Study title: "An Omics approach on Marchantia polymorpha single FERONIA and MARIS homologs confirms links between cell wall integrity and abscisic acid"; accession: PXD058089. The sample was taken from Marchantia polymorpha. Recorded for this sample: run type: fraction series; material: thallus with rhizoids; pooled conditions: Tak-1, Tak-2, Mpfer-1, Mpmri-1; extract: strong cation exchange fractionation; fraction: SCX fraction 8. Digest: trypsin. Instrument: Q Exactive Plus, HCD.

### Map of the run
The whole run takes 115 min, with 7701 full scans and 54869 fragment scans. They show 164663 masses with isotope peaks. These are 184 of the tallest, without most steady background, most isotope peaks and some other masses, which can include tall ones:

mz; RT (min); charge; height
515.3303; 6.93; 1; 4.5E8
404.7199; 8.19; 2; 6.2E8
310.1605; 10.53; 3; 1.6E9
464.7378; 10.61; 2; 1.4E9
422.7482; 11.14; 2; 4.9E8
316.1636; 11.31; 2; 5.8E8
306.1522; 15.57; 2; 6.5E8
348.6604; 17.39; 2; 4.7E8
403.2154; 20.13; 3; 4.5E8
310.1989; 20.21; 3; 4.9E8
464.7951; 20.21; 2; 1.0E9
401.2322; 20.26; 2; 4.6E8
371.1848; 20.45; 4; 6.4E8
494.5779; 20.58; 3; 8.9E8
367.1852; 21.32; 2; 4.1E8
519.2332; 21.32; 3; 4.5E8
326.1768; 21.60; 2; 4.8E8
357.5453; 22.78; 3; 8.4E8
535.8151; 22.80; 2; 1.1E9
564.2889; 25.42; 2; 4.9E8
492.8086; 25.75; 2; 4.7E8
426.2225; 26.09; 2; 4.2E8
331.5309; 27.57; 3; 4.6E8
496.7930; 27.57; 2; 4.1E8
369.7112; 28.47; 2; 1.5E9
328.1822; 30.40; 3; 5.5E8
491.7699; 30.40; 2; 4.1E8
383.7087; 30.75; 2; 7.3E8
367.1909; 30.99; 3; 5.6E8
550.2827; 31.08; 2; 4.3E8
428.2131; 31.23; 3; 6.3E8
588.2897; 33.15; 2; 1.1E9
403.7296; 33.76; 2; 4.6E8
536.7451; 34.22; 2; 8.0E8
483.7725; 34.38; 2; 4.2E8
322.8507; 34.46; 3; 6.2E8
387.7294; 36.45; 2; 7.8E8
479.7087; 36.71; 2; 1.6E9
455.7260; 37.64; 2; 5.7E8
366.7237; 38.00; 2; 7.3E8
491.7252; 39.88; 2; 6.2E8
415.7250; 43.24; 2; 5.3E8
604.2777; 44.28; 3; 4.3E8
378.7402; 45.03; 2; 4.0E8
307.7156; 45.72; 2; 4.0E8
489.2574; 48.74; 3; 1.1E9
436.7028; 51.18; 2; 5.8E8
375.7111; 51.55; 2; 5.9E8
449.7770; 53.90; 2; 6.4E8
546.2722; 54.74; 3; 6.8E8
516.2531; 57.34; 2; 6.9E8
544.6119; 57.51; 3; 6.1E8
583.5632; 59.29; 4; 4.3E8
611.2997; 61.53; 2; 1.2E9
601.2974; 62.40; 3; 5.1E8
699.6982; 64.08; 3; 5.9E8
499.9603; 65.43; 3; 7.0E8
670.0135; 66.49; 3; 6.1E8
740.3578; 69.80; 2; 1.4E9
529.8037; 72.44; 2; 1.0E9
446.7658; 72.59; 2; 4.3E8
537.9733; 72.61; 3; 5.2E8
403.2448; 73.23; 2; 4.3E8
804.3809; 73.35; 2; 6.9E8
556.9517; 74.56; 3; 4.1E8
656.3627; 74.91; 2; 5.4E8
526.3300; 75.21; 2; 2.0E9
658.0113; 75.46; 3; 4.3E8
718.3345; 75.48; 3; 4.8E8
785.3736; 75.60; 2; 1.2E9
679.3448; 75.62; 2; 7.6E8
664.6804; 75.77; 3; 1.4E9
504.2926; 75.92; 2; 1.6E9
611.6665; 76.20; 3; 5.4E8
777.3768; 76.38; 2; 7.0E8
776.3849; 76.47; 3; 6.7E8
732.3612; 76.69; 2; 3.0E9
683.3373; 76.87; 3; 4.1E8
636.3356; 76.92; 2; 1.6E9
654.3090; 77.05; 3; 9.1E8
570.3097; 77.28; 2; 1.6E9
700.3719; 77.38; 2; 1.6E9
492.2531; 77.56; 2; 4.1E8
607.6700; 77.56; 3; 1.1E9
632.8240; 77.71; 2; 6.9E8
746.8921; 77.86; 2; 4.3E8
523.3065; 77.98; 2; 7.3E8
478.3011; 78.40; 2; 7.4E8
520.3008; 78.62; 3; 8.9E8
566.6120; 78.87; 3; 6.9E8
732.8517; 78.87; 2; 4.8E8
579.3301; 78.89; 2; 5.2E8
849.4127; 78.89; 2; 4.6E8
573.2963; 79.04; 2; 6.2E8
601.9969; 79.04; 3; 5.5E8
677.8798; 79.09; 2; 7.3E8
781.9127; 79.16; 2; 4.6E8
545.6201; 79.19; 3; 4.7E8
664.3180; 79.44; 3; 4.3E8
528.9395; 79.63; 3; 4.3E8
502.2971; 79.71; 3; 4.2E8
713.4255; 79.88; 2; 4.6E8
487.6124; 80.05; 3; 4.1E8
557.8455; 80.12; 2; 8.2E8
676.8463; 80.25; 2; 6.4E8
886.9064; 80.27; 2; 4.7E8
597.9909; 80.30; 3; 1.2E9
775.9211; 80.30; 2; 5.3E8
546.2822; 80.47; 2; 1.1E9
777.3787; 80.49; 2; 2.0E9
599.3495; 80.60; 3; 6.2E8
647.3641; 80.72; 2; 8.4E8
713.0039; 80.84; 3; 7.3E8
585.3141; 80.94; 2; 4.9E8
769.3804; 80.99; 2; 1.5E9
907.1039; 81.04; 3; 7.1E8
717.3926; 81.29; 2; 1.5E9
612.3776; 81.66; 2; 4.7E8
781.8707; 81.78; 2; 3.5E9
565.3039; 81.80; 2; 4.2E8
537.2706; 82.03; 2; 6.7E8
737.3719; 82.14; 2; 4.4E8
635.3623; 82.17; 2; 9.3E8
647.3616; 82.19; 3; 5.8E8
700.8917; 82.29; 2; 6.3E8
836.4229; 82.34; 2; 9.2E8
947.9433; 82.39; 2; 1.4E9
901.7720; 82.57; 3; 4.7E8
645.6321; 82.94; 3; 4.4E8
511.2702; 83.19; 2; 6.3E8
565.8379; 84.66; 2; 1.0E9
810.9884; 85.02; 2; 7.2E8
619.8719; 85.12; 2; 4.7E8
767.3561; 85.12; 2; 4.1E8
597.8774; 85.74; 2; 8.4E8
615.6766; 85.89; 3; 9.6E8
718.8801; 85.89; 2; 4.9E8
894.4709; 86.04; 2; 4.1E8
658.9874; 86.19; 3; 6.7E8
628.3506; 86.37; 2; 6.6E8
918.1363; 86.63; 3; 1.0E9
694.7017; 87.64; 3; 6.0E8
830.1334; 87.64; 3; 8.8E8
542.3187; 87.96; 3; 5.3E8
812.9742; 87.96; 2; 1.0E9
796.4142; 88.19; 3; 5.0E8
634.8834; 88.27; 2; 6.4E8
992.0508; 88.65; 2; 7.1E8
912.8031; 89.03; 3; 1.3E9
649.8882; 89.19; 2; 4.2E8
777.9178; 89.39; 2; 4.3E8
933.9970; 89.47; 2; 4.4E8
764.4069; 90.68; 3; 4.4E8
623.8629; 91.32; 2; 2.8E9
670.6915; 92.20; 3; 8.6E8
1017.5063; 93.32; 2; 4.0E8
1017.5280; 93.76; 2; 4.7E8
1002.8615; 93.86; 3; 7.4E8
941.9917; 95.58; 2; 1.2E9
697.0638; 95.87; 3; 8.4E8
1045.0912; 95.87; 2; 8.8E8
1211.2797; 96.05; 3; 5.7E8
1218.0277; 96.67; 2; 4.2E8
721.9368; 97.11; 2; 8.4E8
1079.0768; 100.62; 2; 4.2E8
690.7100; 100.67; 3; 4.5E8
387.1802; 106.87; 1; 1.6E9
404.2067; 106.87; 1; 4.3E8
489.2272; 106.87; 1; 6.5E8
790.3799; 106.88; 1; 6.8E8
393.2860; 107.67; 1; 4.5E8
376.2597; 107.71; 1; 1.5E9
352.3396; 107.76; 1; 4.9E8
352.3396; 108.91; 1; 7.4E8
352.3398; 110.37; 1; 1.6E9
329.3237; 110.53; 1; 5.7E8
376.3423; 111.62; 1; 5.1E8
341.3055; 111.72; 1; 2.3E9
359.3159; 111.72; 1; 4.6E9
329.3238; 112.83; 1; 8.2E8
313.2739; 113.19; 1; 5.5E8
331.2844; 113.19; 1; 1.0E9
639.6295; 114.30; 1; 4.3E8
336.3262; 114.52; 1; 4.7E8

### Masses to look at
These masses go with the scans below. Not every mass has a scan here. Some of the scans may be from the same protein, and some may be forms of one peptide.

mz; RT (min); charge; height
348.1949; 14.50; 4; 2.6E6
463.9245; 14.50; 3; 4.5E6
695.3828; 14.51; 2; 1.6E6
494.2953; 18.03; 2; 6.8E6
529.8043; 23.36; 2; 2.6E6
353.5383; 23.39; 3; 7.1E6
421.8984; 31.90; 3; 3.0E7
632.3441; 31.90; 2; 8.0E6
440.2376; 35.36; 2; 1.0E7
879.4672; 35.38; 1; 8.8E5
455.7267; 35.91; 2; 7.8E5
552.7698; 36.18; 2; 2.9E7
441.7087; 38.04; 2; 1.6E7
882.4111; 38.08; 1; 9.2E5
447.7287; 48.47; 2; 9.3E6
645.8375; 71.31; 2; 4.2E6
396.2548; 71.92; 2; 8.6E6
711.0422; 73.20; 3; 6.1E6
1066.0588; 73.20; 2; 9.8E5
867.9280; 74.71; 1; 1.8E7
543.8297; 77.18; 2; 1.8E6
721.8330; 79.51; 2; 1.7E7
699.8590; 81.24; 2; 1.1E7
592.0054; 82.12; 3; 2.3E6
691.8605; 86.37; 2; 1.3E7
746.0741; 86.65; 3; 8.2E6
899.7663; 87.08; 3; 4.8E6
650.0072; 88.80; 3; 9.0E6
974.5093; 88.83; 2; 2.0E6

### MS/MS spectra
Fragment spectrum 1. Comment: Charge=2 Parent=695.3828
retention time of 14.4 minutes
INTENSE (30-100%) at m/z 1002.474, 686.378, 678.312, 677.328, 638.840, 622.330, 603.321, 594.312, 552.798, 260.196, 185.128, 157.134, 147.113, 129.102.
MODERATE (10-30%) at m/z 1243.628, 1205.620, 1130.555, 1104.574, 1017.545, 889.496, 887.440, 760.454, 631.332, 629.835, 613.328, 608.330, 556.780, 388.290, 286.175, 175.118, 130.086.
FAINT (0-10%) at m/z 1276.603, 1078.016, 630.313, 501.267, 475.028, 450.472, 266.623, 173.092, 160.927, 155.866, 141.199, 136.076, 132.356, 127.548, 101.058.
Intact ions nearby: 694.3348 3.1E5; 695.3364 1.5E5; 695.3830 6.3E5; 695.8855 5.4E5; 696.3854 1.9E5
Top hit: LATSQEKEDKLK
Estimated confidence: firm, 99%
Source protein: tripeptidyl-peptidase II (AXG93_2415s1050, A0A176VXA7)
Fragment annotation: 129.102 is y1-H2O; 130.086 is y1-NH3; 147.113 is y1; 157.134 is a2; 173.092 is internal AT; 185.128 is b2; 260.196 is y2; 286.175 is b3; 388.290 is y3; 501.267 is b5; 552.798 is y9^2; 556.780 is b10-H2O^2; 594.312 is y10-H2O^2; 603.321 is y10^2; 613.328 is b11-H2O^2; 622.330 is b11^2; 629.835 is y11-H2O^2; 630.313 is b6; 638.840 is y11^2; 686.378 is parent-H2O^2; 760.454 is y6; 887.440 is b8; 889.496 is y7; 1002.474 is b9; 1017.545 is y8; 1104.574 is y9; 1130.555 is b10; 1205.620 is y10

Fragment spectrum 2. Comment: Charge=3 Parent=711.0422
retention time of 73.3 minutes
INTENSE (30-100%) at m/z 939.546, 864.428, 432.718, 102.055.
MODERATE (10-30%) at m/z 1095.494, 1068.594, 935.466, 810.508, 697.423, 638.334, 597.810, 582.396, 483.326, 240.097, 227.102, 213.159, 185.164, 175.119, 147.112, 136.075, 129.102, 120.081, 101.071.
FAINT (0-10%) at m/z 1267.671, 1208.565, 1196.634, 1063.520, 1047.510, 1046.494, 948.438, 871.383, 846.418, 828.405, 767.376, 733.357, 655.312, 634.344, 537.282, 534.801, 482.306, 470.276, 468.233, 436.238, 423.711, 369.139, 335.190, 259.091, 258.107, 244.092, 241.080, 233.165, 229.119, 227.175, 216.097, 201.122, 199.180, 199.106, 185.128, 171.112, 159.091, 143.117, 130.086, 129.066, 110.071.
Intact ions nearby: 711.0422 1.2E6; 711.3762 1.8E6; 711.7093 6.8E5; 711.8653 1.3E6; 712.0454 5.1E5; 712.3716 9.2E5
Top hit: KGLALVDIEEQAPETTTSTK
Estimated confidence: firm, 99%
Source protein: tripeptidyl-peptidase II (AXG93_2415s1050, A0A176VXA7)
Fragment annotation: 101.071 is imm(Q); 102.055 is imm(E); 129.102 is y1-H2O; 130.086 is y1-NH3; 143.117 is internal GL-CO; 147.112 is y1; 171.112 is internal GL; 185.128 is internal LA; 185.164 is internal LV-CO; 199.106 is internal PE-CO; 201.122 is internal DI-CO; 213.159 is internal LV; 227.102 is internal PE; 229.119 is internal DI; 233.165 is b5-H2O^2; 240.097 is internal EQ-H2O; 241.080 is internal EE-H2O; 258.107 is internal EQ; 259.091 is internal EE; 335.190 is y3; 423.711 is y8-H2O^2; 432.718 is y8^2; 436.238 is y4; 468.233 is y9^2; 470.276 is b9^2; 483.326 is b5; 534.801 is b10^2; 537.282 is y5; 582.396 is b6; 634.344 is b12^2; 638.334 is y6; 697.423 is b7; 767.376 is y7; 810.508 is b8; 846.418 is y8-H2O; 864.428 is y8; 935.466 is y9; 939.546 is b9; 1046.494 is y10-NH3; 1063.520 is y10; 1068.594 is b10; 1196.634 is b11; 1267.671 is b12

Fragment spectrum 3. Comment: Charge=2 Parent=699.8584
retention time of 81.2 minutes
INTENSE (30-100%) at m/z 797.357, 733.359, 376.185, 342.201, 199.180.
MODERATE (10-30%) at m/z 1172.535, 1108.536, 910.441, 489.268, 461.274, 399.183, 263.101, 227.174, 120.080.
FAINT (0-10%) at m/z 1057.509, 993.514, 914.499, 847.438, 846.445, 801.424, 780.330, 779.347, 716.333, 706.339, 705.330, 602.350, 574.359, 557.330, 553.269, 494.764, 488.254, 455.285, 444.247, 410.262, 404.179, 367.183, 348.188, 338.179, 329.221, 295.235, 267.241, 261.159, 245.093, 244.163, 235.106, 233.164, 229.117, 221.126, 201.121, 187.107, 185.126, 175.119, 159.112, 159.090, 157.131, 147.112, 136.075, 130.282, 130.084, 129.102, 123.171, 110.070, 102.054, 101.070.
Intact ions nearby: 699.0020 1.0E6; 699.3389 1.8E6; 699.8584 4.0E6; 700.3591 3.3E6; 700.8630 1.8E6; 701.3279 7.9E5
Top hit: LIDFIPM[Oxidation]TNYR
Estimated confidence: firm, 99%
Source protein: tripeptidyl-peptidase II (AXG93_2415s1050, A0A176VXA7)
Fragment annotation: 120.080 is imm(F); 136.075 is imm(Y); 175.119 is y1; 199.180 is a2; 201.121 is internal ID-CO; 227.174 is b2; 229.117 is internal ID; 233.164 is internal FI-CO; 235.106 is internal DF-CO; 245.093 is internal PM[Oxidation]; 261.159 is internal FI; 263.101 is internal DF; 338.179 is y2; 342.201 is b3; 367.183 is y6-CH4SO^2; 376.185 is internal IDF; 399.183 is y6^2; 461.274 is a4; 489.268 is b4; 553.269 is y4; 574.359 is a5; 602.350 is b5; 733.359 is y6-CH4SO; 779.347 is y6-H2O; 780.330 is y6-NH3; 797.357 is y6; 846.445 is b7; 910.441 is y7; 993.514 is y8-CH4SO; 1057.509 is y8; 1108.536 is y9-CH4SO; 1172.535 is y9

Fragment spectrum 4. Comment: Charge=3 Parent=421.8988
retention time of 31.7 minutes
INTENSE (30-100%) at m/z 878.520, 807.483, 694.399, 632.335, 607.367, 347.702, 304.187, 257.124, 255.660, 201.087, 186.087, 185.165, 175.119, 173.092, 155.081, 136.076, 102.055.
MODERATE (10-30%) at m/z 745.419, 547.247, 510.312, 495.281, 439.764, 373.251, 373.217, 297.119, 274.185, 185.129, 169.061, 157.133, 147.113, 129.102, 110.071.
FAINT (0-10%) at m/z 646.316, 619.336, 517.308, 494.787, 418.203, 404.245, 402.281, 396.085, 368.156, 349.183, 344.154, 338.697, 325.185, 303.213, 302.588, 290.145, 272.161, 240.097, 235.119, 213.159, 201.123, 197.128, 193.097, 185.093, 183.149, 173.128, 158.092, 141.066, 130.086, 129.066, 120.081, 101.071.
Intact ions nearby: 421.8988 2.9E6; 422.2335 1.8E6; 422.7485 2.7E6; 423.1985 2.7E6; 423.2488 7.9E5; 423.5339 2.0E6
Top hit: AEGQAISPHVVR
Estimated confidence: firm, 99%
Source protein: tripeptidyl-peptidase II (AXG93_2415s1050, A0A176VXA7)
Fragment annotation: 101.071 is imm(Q); 102.055 is imm(E); 110.071 is imm(H); 157.133 is internal AI-CO; 158.092 is y1-NH3; 173.092 is a2; 173.128 is internal IS-CO; 175.119 is y1; 185.093 is internal SP; 185.129 is internal AI; 186.087 is internal GQ; 201.087 is b2; 201.123 is internal IS; 235.119 is internal PH; 240.097 is b3-H2O; 255.660 is y4^2; 257.124 is internal GQA; 272.161 is internal AIS; 274.185 is y2; 304.187 is y5^2; 338.697 is y6-H2O^2; 347.702 is y6^2; 368.156 is b4-H2O; 373.251 is y3; 404.245 is y7^2; 439.764 is y8^2; 494.787 is y9-H2O^2; 495.281 is y9-NH3^2; 510.312 is y4; 607.367 is y5; 694.399 is y6; 807.483 is y7; 878.520 is y8

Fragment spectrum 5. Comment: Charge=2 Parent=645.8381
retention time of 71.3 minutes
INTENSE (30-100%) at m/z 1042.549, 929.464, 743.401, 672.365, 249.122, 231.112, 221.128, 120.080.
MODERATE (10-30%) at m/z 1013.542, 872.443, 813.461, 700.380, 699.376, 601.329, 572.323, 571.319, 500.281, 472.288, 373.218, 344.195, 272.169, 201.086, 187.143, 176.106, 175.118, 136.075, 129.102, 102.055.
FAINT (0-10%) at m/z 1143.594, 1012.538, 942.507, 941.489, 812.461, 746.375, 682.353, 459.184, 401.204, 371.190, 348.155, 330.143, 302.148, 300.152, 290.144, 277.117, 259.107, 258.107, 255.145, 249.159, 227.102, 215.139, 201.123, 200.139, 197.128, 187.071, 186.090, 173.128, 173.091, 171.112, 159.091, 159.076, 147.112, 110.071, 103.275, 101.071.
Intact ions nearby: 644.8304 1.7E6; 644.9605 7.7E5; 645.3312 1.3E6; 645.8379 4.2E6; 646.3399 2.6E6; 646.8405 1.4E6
Top hit: FTLGEAAEVTPR
Estimated confidence: firm, 99%
Source protein: tripeptidyl-peptidase II (AXG93_2415s1050, A0A176VXA7)
Fragment annotation: 102.055 is imm(E); 120.080 is imm(F); 159.076 is internal GE-CO; 171.112 is internal LG; 173.091 is internal EA-CO; 173.128 is internal VT-CO; 175.118 is y1; 187.071 is internal GE; 187.143 is internal TL-CO; 197.128 is internal TL-H2O; 201.086 is internal EA; 201.123 is internal VT; 215.139 is internal TL; 221.128 is a2; 231.112 is b2-H2O; 249.122 is b2; 255.145 is y2-NH3; 258.107 is internal GEA; 272.169 is y2; 300.152 is internal LGE; 344.195 is b3-H2O; 371.190 is internal LGEA; 373.218 is y3; 401.204 is internal TLGE; 472.288 is y4; 601.329 is y5; 672.365 is y6; 743.401 is y7; 872.443 is y8; 929.464 is y9; 1042.549 is y10; 1143.594 is y11

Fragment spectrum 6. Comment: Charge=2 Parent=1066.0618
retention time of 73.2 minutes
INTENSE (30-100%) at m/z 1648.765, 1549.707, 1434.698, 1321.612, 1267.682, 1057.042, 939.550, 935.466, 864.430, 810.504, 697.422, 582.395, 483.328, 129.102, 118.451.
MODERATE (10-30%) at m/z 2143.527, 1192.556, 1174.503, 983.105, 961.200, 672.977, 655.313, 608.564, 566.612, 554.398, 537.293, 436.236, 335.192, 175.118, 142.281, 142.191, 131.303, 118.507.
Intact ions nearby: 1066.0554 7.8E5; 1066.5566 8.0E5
Same neutral mass as scan 2, in a different charge state and at about the same time. The peaks in common include scan 2's b8, b9, b12, y3, y4, y5, y8 and y9.
Top hit: KGLALVDIEEQAPETTTSTK
Estimated confidence: firm, 99%
Source protein: tripeptidyl-peptidase II (AXG93_2415s1050, A0A176VXA7)
Fragment annotation: 129.102 is y1-H2O; 335.192 is y3; 436.236 is y4; 483.328 is b5; 537.293 is y5; 554.398 is a6; 582.395 is b6; 697.422 is b7; 810.504 is b8; 864.430 is y8; 935.466 is y9; 939.550 is b9; 1057.042 is parent-H2O^2; 1192.556 is y11; 1267.682 is b12; 1321.612 is y12; 1434.698 is y13; 1549.707 is y14; 1648.765 is y15

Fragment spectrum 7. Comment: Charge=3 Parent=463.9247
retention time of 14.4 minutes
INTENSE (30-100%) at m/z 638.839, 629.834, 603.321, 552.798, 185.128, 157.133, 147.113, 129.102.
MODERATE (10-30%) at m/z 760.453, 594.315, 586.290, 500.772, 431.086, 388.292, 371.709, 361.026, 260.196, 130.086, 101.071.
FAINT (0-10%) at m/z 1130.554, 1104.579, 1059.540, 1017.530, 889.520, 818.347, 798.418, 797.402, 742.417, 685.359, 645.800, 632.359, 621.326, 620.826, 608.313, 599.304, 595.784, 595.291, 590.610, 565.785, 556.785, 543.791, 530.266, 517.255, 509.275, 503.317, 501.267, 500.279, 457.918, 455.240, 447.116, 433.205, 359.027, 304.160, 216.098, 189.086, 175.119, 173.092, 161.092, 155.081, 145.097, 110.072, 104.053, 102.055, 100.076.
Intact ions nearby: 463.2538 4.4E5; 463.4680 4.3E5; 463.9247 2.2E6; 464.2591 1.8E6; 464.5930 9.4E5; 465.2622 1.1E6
Same neutral mass as scan 1, in a different charge state and at about the same time. The peaks in common include scan 1's y1, y2, y3, y6, y9, y9^2, y10^2 and y11^2.
Top hit: LATSQEKEDKLK
Estimated confidence: firm, 99%
Source protein: tripeptidyl-peptidase II (AXG93_2415s1050, A0A176VXA7)
Fragment annotation: 101.071 is imm(Q); 102.055 is imm(E); 129.102 is y1-H2O; 130.086 is y1-NH3; 145.097 is internal AT-CO; 147.113 is y1; 155.081 is internal AT-H2O; 157.133 is a2; 161.092 is internal TS-CO; 173.092 is internal AT; 185.128 is b2; 189.086 is internal TS; 216.098 is internal SQ; 260.196 is y2; 388.292 is y3; 457.918 is parent-H2O^3; 500.279 is y8-H2O^2; 500.772 is y8-NH3^2; 501.267 is b5; 503.317 is y4; 509.275 is y8^2; 543.791 is y9-H2O^2; 552.798 is y9^2; 556.785 is b10-H2O^2; 565.785 is b10^2; 594.315 is y10-H2O^2; 603.321 is y10^2; 629.834 is y11-H2O^2; 632.359 is y5; 638.839 is y11^2; 760.453 is y6; 1104.579 is y9; 1130.554 is b10

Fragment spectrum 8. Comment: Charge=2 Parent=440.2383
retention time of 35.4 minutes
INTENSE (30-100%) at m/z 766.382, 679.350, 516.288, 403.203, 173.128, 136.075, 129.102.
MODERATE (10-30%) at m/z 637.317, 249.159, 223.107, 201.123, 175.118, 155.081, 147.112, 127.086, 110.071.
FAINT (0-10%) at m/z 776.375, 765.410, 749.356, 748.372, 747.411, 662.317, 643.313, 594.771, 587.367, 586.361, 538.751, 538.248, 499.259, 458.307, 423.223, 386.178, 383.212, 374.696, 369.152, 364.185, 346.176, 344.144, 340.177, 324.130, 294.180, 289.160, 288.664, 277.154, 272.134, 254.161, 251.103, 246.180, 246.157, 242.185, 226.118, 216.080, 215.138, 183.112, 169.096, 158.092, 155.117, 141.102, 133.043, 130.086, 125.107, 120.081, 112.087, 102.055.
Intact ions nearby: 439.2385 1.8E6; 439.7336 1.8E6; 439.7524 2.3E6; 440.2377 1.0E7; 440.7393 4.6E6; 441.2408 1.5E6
Top hit: LSYLNNR
Estimated confidence: firm, 99%
Source protein: tripeptidyl-peptidase II (AXG93_2415s1050, A0A176VXA7)
Fragment annotation: 112.087 is imm(R-NH3); 136.075 is imm(Y); 158.092 is y1-NH3; 173.128 is a2; 175.118 is y1; 183.112 is b2-H2O; 201.123 is b2; 223.107 is internal SY-CO; 249.159 is internal YL-CO; 251.103 is internal SY; 272.134 is y2-NH3; 277.154 is internal YL; 289.160 is y2; 340.177 is y5^2; 346.176 is b3-H2O; 364.185 is b3; 386.178 is y3-NH3; 403.203 is y3; 499.259 is y4-NH3; 516.288 is y4; 679.350 is y5; 748.372 is y6-H2O; 749.356 is y6-NH3; 766.382 is y6

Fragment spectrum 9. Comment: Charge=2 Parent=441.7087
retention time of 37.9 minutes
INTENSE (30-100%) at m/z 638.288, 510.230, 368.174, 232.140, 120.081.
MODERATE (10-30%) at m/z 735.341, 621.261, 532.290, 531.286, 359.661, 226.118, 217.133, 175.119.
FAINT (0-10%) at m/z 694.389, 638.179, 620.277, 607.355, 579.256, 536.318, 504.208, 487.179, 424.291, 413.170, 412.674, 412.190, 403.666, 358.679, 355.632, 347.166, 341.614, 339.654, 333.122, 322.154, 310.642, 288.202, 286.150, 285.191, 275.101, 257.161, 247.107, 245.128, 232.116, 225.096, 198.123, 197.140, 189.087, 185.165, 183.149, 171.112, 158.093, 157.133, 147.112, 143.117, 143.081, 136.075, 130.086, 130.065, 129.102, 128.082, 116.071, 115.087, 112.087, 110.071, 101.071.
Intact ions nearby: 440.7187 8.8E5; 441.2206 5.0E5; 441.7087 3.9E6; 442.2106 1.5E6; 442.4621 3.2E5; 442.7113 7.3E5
Top hit: FPQYDGR
Estimated confidence: firm, 99%
Source protein: tripeptidyl-peptidase II (AXG93_2415s1050, A0A176VXA7)
Fragment annotation: 101.071 is imm(Q); 112.087 is imm(R-NH3); 120.081 is imm(F); 136.075 is imm(Y); 158.093 is y1-NH3; 175.119 is y1; 198.123 is internal PQ-CO; 217.133 is a2; 226.118 is internal PQ; 232.140 is y2; 245.128 is b2; 247.107 is y4-NH3^2; 310.642 is y5-H2O^2; 347.166 is y3; 359.661 is y6-NH3^2; 368.174 is y6^2; 504.208 is internal PQYD; 510.230 is y4; 620.277 is y5-H2O; 621.261 is y5-NH3; 638.288 is y5; 735.341 is y6

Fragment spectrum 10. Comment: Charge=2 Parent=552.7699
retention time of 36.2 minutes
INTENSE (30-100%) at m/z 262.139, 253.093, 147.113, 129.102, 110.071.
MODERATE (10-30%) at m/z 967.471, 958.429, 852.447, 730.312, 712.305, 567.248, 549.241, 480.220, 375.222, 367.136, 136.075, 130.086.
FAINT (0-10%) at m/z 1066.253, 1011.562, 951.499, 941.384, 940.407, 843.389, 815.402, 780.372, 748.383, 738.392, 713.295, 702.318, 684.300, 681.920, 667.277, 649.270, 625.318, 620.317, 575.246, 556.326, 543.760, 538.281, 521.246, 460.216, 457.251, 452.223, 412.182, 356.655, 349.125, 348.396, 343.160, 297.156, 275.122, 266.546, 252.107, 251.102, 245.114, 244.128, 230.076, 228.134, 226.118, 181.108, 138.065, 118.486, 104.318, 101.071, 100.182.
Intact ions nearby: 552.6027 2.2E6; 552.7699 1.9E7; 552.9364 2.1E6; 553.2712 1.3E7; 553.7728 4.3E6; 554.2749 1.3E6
Top hit: HDNLSYLDK
Estimated confidence: firm, 99%
Source protein: tripeptidyl-peptidase II (AXG93_2415s1050, A0A176VXA7)
Fragment annotation: 110.071 is imm(H); 129.102 is y1-H2O; 130.086 is y1-NH3; 136.075 is imm(Y); 147.113 is y1; 228.134 is internal NL; 230.076 is internal DN; 244.128 is y2-H2O; 245.114 is y2-NH3; 251.102 is internal SY; 253.093 is b2; 262.139 is y2; 275.122 is b5-H2O^2; 343.160 is internal DNL; 349.125 is b3-H2O; 356.655 is b6-H2O^2; 367.136 is b3; 375.222 is y3; 452.223 is a4; 480.220 is b4; 538.281 is y4; 543.760 is parent-H2O^2; 549.241 is b5-H2O; 567.248 is b5; 625.318 is y5; 702.318 is a6; 712.305 is b6-H2O; 713.295 is b6-NH3; 730.312 is b6; 738.392 is y6; 815.402 is a7; 843.389 is b7; 852.447 is y7; 940.407 is b8-H2O; 958.429 is b8; 967.471 is y8

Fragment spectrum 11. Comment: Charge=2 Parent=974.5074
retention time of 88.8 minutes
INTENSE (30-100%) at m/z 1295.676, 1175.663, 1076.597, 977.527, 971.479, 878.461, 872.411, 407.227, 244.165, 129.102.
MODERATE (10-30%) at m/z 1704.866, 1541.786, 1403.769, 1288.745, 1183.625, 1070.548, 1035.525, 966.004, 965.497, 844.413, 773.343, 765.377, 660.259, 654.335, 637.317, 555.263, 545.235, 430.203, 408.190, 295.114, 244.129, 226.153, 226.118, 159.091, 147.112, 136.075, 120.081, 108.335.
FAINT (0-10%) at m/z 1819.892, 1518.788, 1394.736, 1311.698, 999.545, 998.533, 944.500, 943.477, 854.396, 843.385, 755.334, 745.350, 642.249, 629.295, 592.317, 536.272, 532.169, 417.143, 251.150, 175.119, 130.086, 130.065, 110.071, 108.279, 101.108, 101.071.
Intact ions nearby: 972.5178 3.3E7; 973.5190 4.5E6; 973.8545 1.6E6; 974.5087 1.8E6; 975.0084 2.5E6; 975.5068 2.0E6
Top hit: KDWDDLVVVLQTEYPK
Estimated confidence: firm, 99%
Source protein: tripeptidyl-peptidase II (AXG93_2415s1050, A0A176VXA7)
Fragment annotation: 101.071 is imm(Q); 101.108 is a1; 129.102 is y1-H2O; 130.086 is y1-NH3; 136.075 is imm(Y); 147.112 is y1; 159.091 is imm(W); 226.118 is b2-H2O; 226.153 is y2-H2O; 244.129 is b2; 244.165 is y2; 407.227 is y3; 430.203 is b3; 532.169 is internal DWDD; 536.272 is y4; 545.235 is b4; 592.317 is b10^2; 637.317 is y5; 642.249 is b5-H2O; 660.259 is b5; 745.350 is a6; 755.334 is b6-H2O; 765.377 is y6; 773.343 is b6; 844.413 is b14-NH3^2; 854.396 is b7-H2O; 872.411 is b7; 878.461 is y7; 965.497 is parent-H2O^2; 966.004 is parent-H2O^2 isotope; 971.479 is b8; 977.527 is y8; 1070.548 is b9; 1076.597 is y9; 1175.663 is y10; 1183.625 is b10; 1288.745 is y11; 1311.698 is b11; 1394.736 is b12-H2O; 1403.769 is y12; 1518.788 is y13; 1541.786 is b13; 1819.892 is y15

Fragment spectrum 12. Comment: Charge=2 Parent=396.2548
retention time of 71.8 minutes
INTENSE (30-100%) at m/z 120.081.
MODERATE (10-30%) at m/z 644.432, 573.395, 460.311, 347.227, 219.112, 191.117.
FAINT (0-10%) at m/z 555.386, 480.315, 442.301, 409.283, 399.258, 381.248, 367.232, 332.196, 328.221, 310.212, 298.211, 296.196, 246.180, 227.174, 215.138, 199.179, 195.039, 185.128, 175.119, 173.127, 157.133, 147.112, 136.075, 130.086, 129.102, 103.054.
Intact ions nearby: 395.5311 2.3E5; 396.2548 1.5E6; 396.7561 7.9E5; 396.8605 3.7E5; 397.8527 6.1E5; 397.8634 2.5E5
Top hit: FALLTVK
Estimated confidence: firm, 99%
Source protein: tripeptidyl-peptidase II (AXG93_2415s1050, A0A176VXA7)
Fragment annotation: 120.081 is imm(F); 129.102 is y1-H2O; 130.086 is y1-NH3; 147.112 is y1; 157.133 is internal AL-CO; 185.128 is internal AL; 191.117 is a2; 199.179 is internal LL-CO; 215.138 is internal LT; 219.112 is b2; 227.174 is internal LL; 246.180 is y2; 298.211 is internal ALL; 310.212 is internal LLT-H2O; 328.221 is internal LLT; 332.196 is b3; 347.227 is y3; 399.258 is internal ALLT; 442.301 is y4-H2O; 460.311 is y4; 555.386 is y5-H2O; 573.395 is y5; 644.432 is y6

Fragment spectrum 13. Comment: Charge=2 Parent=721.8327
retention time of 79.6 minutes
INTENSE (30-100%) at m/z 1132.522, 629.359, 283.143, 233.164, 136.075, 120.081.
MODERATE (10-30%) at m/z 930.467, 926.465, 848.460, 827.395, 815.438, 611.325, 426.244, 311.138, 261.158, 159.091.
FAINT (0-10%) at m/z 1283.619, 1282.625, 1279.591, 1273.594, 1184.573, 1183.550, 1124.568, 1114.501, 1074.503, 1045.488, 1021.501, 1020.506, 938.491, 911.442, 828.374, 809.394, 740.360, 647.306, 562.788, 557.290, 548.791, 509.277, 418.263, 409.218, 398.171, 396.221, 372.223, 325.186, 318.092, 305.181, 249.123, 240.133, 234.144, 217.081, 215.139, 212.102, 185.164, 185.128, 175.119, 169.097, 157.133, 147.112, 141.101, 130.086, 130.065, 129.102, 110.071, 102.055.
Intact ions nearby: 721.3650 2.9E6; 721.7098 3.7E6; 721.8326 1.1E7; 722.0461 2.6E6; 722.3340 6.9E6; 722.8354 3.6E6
Top hit: YFSDDWPNLASK
Estimated confidence: firm, 99%
Source protein: Coatomer subunit zeta (AXG93_3016s1040, A0A176WE36)
Fragment annotation: 120.081 is imm(F); 129.102 is y1-H2O; 130.086 is y1-NH3; 136.075 is imm(Y); 147.112 is y1; 157.133 is internal LA-CO; 159.091 is imm(W); 185.128 is internal LA; 212.102 is internal PN; 234.144 is y2; 283.143 is a2; 305.181 is y3; 311.138 is b2; 318.092 is internal SDD; 325.186 is internal PNL; 396.221 is internal PNLA; 398.171 is b3; 418.263 is y4; 629.359 is y6; 815.438 is y7; 930.467 is y8; 1045.488 is y9; 1132.522 is y10; 1279.591 is y11

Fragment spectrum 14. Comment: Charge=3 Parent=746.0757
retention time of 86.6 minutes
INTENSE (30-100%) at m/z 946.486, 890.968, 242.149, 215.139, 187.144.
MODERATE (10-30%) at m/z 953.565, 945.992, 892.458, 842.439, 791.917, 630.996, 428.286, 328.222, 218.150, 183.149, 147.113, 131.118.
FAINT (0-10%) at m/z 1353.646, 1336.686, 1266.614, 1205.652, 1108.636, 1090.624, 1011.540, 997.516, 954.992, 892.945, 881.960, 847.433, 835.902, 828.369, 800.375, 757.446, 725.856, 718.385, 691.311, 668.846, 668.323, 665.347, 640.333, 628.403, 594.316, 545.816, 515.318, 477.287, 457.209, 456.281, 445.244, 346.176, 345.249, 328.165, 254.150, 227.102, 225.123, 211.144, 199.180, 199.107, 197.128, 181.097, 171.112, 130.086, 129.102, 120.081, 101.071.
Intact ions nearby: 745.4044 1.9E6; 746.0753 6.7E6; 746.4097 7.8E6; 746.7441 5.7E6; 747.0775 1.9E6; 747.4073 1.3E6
Top hit: TLIQPTFVMDHPVEISPLAK
Estimated confidence: firm, 99%
Source protein: Lysine--tRNA ligase (AXG93_2852s1540, A0A176WLD0)
Fragment annotation: 101.071 is imm(Q); 120.081 is imm(F); 129.102 is y1-H2O; 130.086 is y1-NH3; 147.113 is y1; 171.112 is internal PT-CO; 181.097 is internal PT-H2O; 183.149 is internal PL-CO; 187.144 is a2; 197.128 is b2-H2O; 199.107 is internal PT; 211.144 is internal PL; 215.139 is b2; 218.150 is y2; 242.149 is internal IQ; 328.165 is internal PTF-H2O; 328.222 is b3; 346.176 is internal PTF; 428.286 is y4; 445.244 is internal PTFV; 456.281 is b4; 477.287 is y9^2; 515.318 is y5; 545.816 is y10^2; 628.403 is y6; 668.846 is y12^2; 691.311 is internal PTFVMD; 718.385 is y13^2; 757.446 is y7; 791.917 is y14^2; 842.439 is y15^2; 881.960 is y16-H2O^2; 890.968 is y16^2; 945.992 is y17-H2O^2; 946.486 is y17-NH3^2; 953.565 is y9; 954.992 is y17^2; 1011.540 is y18^2; 1090.624 is y10; 1205.652 is y11; 1266.614 is b11-NH3; 1336.686 is y12

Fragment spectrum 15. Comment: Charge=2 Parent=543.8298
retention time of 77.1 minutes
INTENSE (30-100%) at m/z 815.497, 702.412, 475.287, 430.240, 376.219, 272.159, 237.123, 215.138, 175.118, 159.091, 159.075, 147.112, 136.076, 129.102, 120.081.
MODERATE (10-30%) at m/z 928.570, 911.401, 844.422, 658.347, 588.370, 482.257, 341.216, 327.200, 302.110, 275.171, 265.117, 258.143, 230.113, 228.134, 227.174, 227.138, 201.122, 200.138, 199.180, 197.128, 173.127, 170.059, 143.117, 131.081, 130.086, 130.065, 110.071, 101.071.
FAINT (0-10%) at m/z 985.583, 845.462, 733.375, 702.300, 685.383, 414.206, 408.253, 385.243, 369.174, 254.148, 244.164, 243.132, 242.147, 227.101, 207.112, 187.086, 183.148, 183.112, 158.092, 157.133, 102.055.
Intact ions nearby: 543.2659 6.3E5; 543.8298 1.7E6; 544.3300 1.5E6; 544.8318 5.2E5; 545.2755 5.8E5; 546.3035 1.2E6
Top hit: TGLLNLVTQK
Estimated confidence: firm, 99%
Source protein: ACT domain-containing protein (AXG93_1040s1160, A0A176VGD7)
Fragment annotation: 101.071 is imm(Q); 129.102 is y1-H2O; 130.086 is y1-NH3; 131.081 is a2; 147.112 is y1; 159.075 is b2; 173.127 is internal VT-CO; 183.112 is internal VT-H2O; 199.180 is internal LL-CO; 200.138 is internal LN-CO; 201.122 is internal VT; 227.174 is internal LL; 228.134 is internal LN; 230.113 is internal TQ; 244.164 is a3; 254.148 is b3-H2O; 258.143 is y2-NH3; 272.159 is b3; 275.171 is y2; 327.200 is internal NLV; 341.216 is internal LLN; 376.219 is y3; 385.243 is b4; 408.253 is y7^2; 475.287 is y4; 482.257 is b5-NH3; 588.370 is y5; 685.383 is y6-NH3; 702.412 is y6; 815.497 is y7

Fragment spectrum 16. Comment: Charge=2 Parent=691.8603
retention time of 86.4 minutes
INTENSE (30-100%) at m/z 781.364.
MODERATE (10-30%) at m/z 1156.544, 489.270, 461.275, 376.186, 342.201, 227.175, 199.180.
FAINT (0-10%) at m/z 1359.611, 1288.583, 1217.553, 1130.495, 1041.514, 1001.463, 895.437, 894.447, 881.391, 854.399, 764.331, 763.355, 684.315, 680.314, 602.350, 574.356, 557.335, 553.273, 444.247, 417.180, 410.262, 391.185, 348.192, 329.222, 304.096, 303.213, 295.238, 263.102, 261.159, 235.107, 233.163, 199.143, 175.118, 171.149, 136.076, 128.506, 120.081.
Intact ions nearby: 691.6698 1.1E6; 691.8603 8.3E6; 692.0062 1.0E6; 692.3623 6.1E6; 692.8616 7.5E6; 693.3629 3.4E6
Compared with scan 3, the neutral mass is about 16.00 Da lighter. The peaks in common include scan 3's b2, b3, b4, b5, y1 and y4. Shifted by that mass, divided by the ion's charge: scan 3's y6 to 781.364, y6^2 to 391.185, y7 to 894.447, y8 to 1041.514, y9 to 1156.544.
Top hit: LIDFIPMTNYR
Estimated confidence: firm, 99%
Source protein: tripeptidyl-peptidase II (AXG93_2415s1050, A0A176VXA7)
Fragment annotation: 120.081 is imm(F); 136.076 is imm(Y); 175.118 is y1; 199.180 is a2; 227.175 is b2; 233.163 is internal FI-CO; 235.107 is internal DF-CO; 261.159 is internal FI; 263.102 is internal DF; 342.201 is b3; 376.186 is internal IDF; 391.185 is y6^2; 461.275 is a4; 489.270 is b4; 553.273 is y4; 574.356 is a5; 602.350 is b5; 684.315 is y5; 763.355 is y6-H2O; 764.331 is y6-NH3; 781.364 is y6; 894.447 is y7; 1041.514 is y8; 1156.544 is y9

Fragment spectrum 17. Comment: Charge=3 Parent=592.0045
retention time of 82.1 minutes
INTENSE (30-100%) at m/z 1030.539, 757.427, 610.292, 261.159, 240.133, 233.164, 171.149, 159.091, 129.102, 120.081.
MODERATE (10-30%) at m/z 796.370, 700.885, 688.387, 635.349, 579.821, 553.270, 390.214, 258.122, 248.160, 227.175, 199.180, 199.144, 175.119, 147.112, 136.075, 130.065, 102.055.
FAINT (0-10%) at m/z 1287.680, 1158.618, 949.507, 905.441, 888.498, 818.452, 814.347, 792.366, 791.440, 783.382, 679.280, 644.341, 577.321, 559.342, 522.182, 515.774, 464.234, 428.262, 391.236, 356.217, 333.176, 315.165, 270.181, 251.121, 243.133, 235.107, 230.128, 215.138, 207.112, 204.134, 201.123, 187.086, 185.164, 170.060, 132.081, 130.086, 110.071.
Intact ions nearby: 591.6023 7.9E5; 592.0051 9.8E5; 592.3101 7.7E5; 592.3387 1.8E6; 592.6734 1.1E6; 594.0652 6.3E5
Top hit: FLLIEKPDLQLTDTK
Estimated confidence: firm, 99%
Source protein: ACT domain-containing protein (AXG93_1040s1160, A0A176VGD7)
Fragment annotation: 102.055 is imm(E); 120.081 is imm(F); 129.102 is y1-H2O; 130.086 is y1-NH3; 147.112 is y1; 199.180 is internal LL-CO; 215.138 is internal LT; 227.175 is internal LL; 233.164 is a2; 243.133 is internal IE; 248.160 is y2; 261.159 is b2; 356.217 is internal LIE; 464.234 is y4; 515.774 is y9^2; 577.321 is y5; 579.821 is y10^2; 644.341 is y11^2; 700.885 is y12^2; 757.427 is y13^2; 818.452 is y7; 1030.539 is y9; 1287.680 is y11

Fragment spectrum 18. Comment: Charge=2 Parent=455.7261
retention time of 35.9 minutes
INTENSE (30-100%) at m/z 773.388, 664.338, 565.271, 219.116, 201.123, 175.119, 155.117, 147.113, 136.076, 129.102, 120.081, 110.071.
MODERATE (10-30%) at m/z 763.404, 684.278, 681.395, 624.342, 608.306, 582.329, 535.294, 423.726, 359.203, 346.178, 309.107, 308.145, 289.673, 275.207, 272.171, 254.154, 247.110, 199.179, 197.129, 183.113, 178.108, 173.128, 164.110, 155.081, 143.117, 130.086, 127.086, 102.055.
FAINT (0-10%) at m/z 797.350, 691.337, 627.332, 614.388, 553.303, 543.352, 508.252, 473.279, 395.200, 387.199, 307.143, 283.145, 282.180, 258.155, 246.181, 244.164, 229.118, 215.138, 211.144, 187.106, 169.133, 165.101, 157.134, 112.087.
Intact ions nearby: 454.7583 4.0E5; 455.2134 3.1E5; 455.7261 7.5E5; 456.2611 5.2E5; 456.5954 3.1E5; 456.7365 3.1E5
Top hit: M[Oxidation]VVGGFER
Estimated confidence: firm, 99%
Source protein: Lysine--tRNA ligase (AXG93_2852s1540, A0A176WLD0)
Fragment annotation: 102.055 is imm(E); 112.087 is imm(R-NH3); 120.081 is imm(F); 175.119 is y1; 183.113 is b2-CH4SO; 219.116 is a2; 247.110 is b2; 282.180 is b3-CH4SO; 346.178 is b3; 423.726 is parent-CH4SO^2; 508.252 is y4; 565.271 is y5; 664.338 is y6; 763.404 is y7

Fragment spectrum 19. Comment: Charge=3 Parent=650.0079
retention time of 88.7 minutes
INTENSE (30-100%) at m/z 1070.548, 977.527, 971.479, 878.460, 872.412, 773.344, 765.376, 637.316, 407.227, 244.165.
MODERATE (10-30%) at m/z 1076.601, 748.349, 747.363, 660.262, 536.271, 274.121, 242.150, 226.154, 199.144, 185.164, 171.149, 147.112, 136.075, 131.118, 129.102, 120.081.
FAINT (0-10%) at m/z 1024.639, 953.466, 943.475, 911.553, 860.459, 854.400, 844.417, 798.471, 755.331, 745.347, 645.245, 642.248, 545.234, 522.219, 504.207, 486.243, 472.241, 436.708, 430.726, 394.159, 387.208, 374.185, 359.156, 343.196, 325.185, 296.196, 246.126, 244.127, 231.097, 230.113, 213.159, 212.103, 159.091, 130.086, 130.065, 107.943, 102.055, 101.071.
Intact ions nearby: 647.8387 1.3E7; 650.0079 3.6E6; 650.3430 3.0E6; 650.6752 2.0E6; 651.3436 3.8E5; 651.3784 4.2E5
The same neutral mass as scan 11, at another charge and at about the same time. The peaks in common include that scan's y2, y3, y4, y5, y6, y7, y8 and y9.
Top hit: KDWDDLVVVLQTEYPK
Estimated confidence: firm, 99%
Source protein: tripeptidyl-peptidase II (AXG93_2415s1050, A0A176VXA7)
Fragment annotation: 101.071 is imm(Q); 102.055 is imm(E); 129.102 is y1-H2O; 130.086 is y1-NH3; 136.075 is imm(Y); 147.112 is y1; 159.091 is imm(W); 171.149 is internal VV-CO; 185.164 is internal LV-CO; 199.144 is internal VV; 212.103 is internal QT-H2O; 213.159 is internal LV; 226.154 is y2-H2O; 230.113 is internal QT; 231.097 is internal TE; 242.150 is internal LQ; 244.127 is b2; 244.165 is y2; 325.185 is internal LQT-H2O; 343.196 is internal LQT; 359.156 is internal QTE; 374.185 is y6-H2O^2; 394.159 is internal TEY; 407.227 is y3; 430.726 is y7-H2O^2; 436.708 is b7^2; 472.241 is internal LQTE; 486.243 is b8^2; 522.219 is internal QTEY; 536.271 is y4; 545.234 is b4; 637.316 is y5; 642.248 is b5-H2O; 660.262 is b5; 745.347 is a6; 747.363 is y6-H2O; 748.349 is y6-NH3; 755.331 is b6-H2O; 765.376 is y6; 773.344 is b6; 844.417 is b14-NH3^2; 854.400 is b7-H2O; 872.412 is b7; 878.460 is y7; 953.466 is b8-H2O; 971.479 is b8; 977.527 is y8; 1070.548 is b9; 1076.601 is y9

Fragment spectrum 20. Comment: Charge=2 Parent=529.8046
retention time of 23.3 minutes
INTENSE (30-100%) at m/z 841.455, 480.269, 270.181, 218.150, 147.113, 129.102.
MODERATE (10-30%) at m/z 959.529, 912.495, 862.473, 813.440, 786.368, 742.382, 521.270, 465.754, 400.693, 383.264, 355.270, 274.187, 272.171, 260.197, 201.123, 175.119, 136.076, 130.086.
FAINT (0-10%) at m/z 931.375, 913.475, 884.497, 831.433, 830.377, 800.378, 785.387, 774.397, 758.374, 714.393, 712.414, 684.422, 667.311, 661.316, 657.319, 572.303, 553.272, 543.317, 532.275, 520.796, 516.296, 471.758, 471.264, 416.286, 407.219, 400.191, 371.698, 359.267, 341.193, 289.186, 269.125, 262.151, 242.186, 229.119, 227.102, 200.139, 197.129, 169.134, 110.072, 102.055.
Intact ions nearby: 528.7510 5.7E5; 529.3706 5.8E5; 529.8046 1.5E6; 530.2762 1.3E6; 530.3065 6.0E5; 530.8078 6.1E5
Top hit: VPYRPVEAK
Estimated confidence: good, 90%
Source protein: tripeptidyl-peptidase II (AXG93_2415s1050, A0A176VXA7)
Fragment annotation: 102.055 is imm(E); 129.102 is y1-H2O; 130.086 is y1-NH3; 136.076 is imm(Y); 147.113 is y1; 169.134 is a2; 197.129 is b2; 200.139 is y2-H2O; 201.123 is y2-NH3; 218.150 is y2; 229.119 is internal VE; 471.264 is y8-H2O^2; 471.758 is y8-NH3^2; 480.269 is y8^2; 516.296 is b4; 520.796 is parent-H2O^2; 543.317 is y5; 684.422 is a6; 712.414 is b6; 841.455 is b7; 862.473 is y7; 884.497 is a8; 912.495 is b8; 959.529 is y8

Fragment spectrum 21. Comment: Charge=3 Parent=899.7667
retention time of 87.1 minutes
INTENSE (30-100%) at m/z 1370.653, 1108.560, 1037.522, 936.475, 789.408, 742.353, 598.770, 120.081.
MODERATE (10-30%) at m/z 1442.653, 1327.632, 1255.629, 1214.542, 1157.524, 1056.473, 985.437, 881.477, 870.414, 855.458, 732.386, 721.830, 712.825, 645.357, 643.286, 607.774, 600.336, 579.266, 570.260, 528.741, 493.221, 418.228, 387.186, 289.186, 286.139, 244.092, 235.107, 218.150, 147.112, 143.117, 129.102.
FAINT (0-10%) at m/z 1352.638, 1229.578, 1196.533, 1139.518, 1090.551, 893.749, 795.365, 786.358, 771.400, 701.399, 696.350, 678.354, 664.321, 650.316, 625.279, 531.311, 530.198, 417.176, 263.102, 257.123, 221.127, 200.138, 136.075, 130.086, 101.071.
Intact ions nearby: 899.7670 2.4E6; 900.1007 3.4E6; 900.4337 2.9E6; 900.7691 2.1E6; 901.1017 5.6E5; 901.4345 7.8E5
Top hit: ASM[Oxidation]HSLVQDATGIDFATFGSNLEAAK
Estimated confidence: firm, 99%
Source protein: Lysine--tRNA ligase (AXG93_2852s1540, A0A176WLD0)
Fragment annotation: 101.071 is imm(Q); 120.081 is imm(F); 129.102 is y1-H2O; 130.086 is y1-NH3; 147.112 is y1; 200.138 is y2-H2O; 218.150 is y2; 235.107 is internal DF-CO; 244.092 is internal QD; 263.102 is internal DF; 286.139 is internal GID; 289.186 is y3; 387.186 is internal TGID; 418.228 is y4; 493.221 is b9^2; 528.741 is b10^2; 530.198 is b5; 531.311 is y5; 570.260 is b11-H2O^2; 579.266 is b11^2; 598.770 is b12-H2O^2; 607.774 is b12^2; 625.279 is b6-H2O; 643.286 is b6; 645.357 is y6; 664.321 is b13^2; 678.354 is b7-CH4SO; 712.825 is b14-H2O^2; 721.830 is b14^2; 732.386 is y7; 742.353 is b7; 771.400 is y8-H2O; 786.358 is b15-H2O^2; 789.408 is y8; 795.365 is b15^2; 870.414 is b8; 936.475 is y9; 985.437 is b9; 1037.522 is y10; 1056.473 is b10; 1090.551 is y11-H2O; 1108.560 is y11; 1139.518 is b11-H2O; 1157.524 is b11; 1196.533 is b12-H2O; 1214.542 is b12; 1255.629 is y12; 1327.632 is b13; 1352.638 is y13-H2O; 1370.653 is y13; 1442.653 is b14

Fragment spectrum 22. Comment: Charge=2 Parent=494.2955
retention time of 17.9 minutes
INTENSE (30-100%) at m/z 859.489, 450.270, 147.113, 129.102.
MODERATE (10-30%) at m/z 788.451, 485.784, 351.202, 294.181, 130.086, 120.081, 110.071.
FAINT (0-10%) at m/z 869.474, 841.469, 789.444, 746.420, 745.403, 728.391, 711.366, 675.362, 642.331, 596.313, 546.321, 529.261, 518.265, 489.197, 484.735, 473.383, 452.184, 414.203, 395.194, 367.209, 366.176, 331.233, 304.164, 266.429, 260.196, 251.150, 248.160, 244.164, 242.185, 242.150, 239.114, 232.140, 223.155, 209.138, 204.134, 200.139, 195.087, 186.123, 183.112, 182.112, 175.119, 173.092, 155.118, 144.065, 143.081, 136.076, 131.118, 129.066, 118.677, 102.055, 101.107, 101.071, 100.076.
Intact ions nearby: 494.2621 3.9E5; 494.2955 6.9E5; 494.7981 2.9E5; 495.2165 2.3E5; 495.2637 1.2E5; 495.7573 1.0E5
Top hit: KALENTALK
Estimated confidence: firm, 99%
Source protein: tripeptidyl-peptidase II (AXG93_2415s1050, A0A176VXA7)
Fragment annotation: 101.107 is a1; 102.055 is imm(E); 129.102 is y1-H2O; 130.086 is y1-NH3; 147.113 is y1; 183.112 is b2-NH3; 200.139 is b2; 242.185 is y2-H2O; 260.196 is y2; 331.233 is y3; 485.784 is parent-NH3^2; 546.321 is y5; 675.362 is y6; 711.366 is b7-NH3; 728.391 is b7; 788.451 is y7; 841.469 is b8; 859.489 is y8

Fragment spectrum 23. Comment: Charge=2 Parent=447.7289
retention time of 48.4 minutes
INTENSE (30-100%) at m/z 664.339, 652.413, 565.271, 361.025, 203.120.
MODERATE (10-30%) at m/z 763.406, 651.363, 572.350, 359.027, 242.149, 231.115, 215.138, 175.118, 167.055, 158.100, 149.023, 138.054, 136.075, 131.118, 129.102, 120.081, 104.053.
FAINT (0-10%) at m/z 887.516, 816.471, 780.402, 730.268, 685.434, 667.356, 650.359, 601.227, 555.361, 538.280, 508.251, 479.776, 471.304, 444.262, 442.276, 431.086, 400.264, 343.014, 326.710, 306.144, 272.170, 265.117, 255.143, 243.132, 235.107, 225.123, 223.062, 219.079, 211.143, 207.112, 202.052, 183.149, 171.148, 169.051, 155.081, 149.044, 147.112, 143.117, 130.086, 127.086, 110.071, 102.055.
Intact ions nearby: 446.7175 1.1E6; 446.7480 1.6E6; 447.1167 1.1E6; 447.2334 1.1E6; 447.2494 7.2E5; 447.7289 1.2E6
Relative to scan 18, the neutral mass is about 15.99 Da lighter. Shared peaks include scan 18's y1, y4, y5, y6 and y7. Shifted by that mass: scan 18's b2 to 231.115.
Top hit: MVVGGFER
Estimated confidence: firm, 98%
Source protein: Lysine--tRNA ligase (AXG93_2852s1540, A0A176WLD0)
Fragment annotation: 102.055 is imm(E); 104.053 is imm(M); 120.081 is imm(F); 175.118 is y1; 203.120 is a2; 231.115 is b2; 508.251 is y4; 565.271 is y5; 664.339 is y6; 763.406 is y7

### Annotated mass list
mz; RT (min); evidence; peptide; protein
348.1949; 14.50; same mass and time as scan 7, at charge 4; LATSQEKEDKLK; tripeptidyl-peptidase II (A0A176VXA7)
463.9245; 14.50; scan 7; LATSQEKEDKLK; tripeptidyl-peptidase II (A0A176VXA7)
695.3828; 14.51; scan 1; LATSQEKEDKLK; tripeptidyl-peptidase II (A0A176VXA7)
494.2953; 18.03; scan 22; KALENTALK; tripeptidyl-peptidase II (A0A176VXA7)
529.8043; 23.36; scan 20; VPYRPVEAK; tripeptidyl-peptidase II (A0A176VXA7)
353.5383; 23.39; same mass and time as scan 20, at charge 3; VPYRPVEAK; tripeptidyl-peptidase II (A0A176VXA7)
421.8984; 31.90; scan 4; AEGQAISPHVVR; tripeptidyl-peptidase II (A0A176VXA7)
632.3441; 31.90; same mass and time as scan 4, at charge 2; AEGQAISPHVVR; tripeptidyl-peptidase II (A0A176VXA7)
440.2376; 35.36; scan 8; LSYLNNR; tripeptidyl-peptidase II (A0A176VXA7)
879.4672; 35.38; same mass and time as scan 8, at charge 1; LSYLNNR; tripeptidyl-peptidase II (A0A176VXA7)
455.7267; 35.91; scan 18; M[Oxidation]VVGGFER; Lysine--tRNA ligase (A0A176WLD0)
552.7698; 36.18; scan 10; HDNLSYLDK; tripeptidyl-peptidase II (A0A176VXA7)
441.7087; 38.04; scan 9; FPQYDGR; tripeptidyl-peptidase II (A0A176VXA7)
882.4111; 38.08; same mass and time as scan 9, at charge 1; FPQYDGR; tripeptidyl-peptidase II (A0A176VXA7)
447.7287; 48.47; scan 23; MVVGGFER; Lysine--tRNA ligase (A0A176WLD0)
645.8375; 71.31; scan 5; FTLGEAAEVTPR; tripeptidyl-peptidase II (A0A176VXA7)
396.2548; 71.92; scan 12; FALLTVK; tripeptidyl-peptidase II (A0A176VXA7)
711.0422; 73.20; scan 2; KGLALVDIEEQAPETTTSTK; tripeptidyl-peptidase II (A0A176VXA7)
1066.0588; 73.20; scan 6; KGLALVDIEEQAPETTTSTK; tripeptidyl-peptidase II (A0A176VXA7)
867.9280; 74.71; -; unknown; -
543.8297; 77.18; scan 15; TGLLNLVTQK; ACT domain-containing protein (A0A176VGD7)
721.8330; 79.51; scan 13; YFSDDWPNLASK; Coatomer subunit zeta (A0A176WE36)
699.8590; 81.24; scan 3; LIDFIPM[Oxidation]TNYR; tripeptidyl-peptidase II (A0A176VXA7)
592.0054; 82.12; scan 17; FLLIEKPDLQLTDTK; ACT domain-containing protein (A0A176VGD7)
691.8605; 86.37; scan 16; LIDFIPMTNYR; tripeptidyl-peptidase II (A0A176VXA7)
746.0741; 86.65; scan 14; TLIQPTFVMDHPVEISPLAK; Lysine--tRNA ligase (A0A176WLD0)
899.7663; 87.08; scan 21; ASM[Oxidation]HSLVQDATGIDFATFGSNLEAAK; Lysine--tRNA ligase (A0A176WLD0)
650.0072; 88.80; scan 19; KDWDDLVVVLQTEYPK; tripeptidyl-peptidase II (A0A176VXA7)
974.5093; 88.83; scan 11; KDWDDLVVVLQTEYPK; tripeptidyl-peptidase II (A0A176VXA7)

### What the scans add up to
- Scans 1, 2, 3, 4, 5, 6, 7, 8, 9, 10, 11, 12, 16, 19, 20 and 22: 12 peptides of tripeptidyl-peptidase II (AXG93_2415s1050, A0A176VXA7). These scans cover residues 46-52, 241-251, 492-512, 849-857, 883-901, 947-955, 1107-1122, 1134-1145, 1212-1231 and 1293-1299 of its 1364 residues.
- Scans 14, 18, 21 and 23: 3 peptides of Lysine--tRNA ligase (AXG93_2852s1540, A0A176WLD0). These scans cover residues 339-346, 419-444 and 480-499 of its 622 residues.
- Scans 15 and 17: 2 peptides of ACT domain-containing protein (AXG93_1040s1160, A0A176VGD7). These scans cover residues 123-132 and 398-412 of its 427 residues.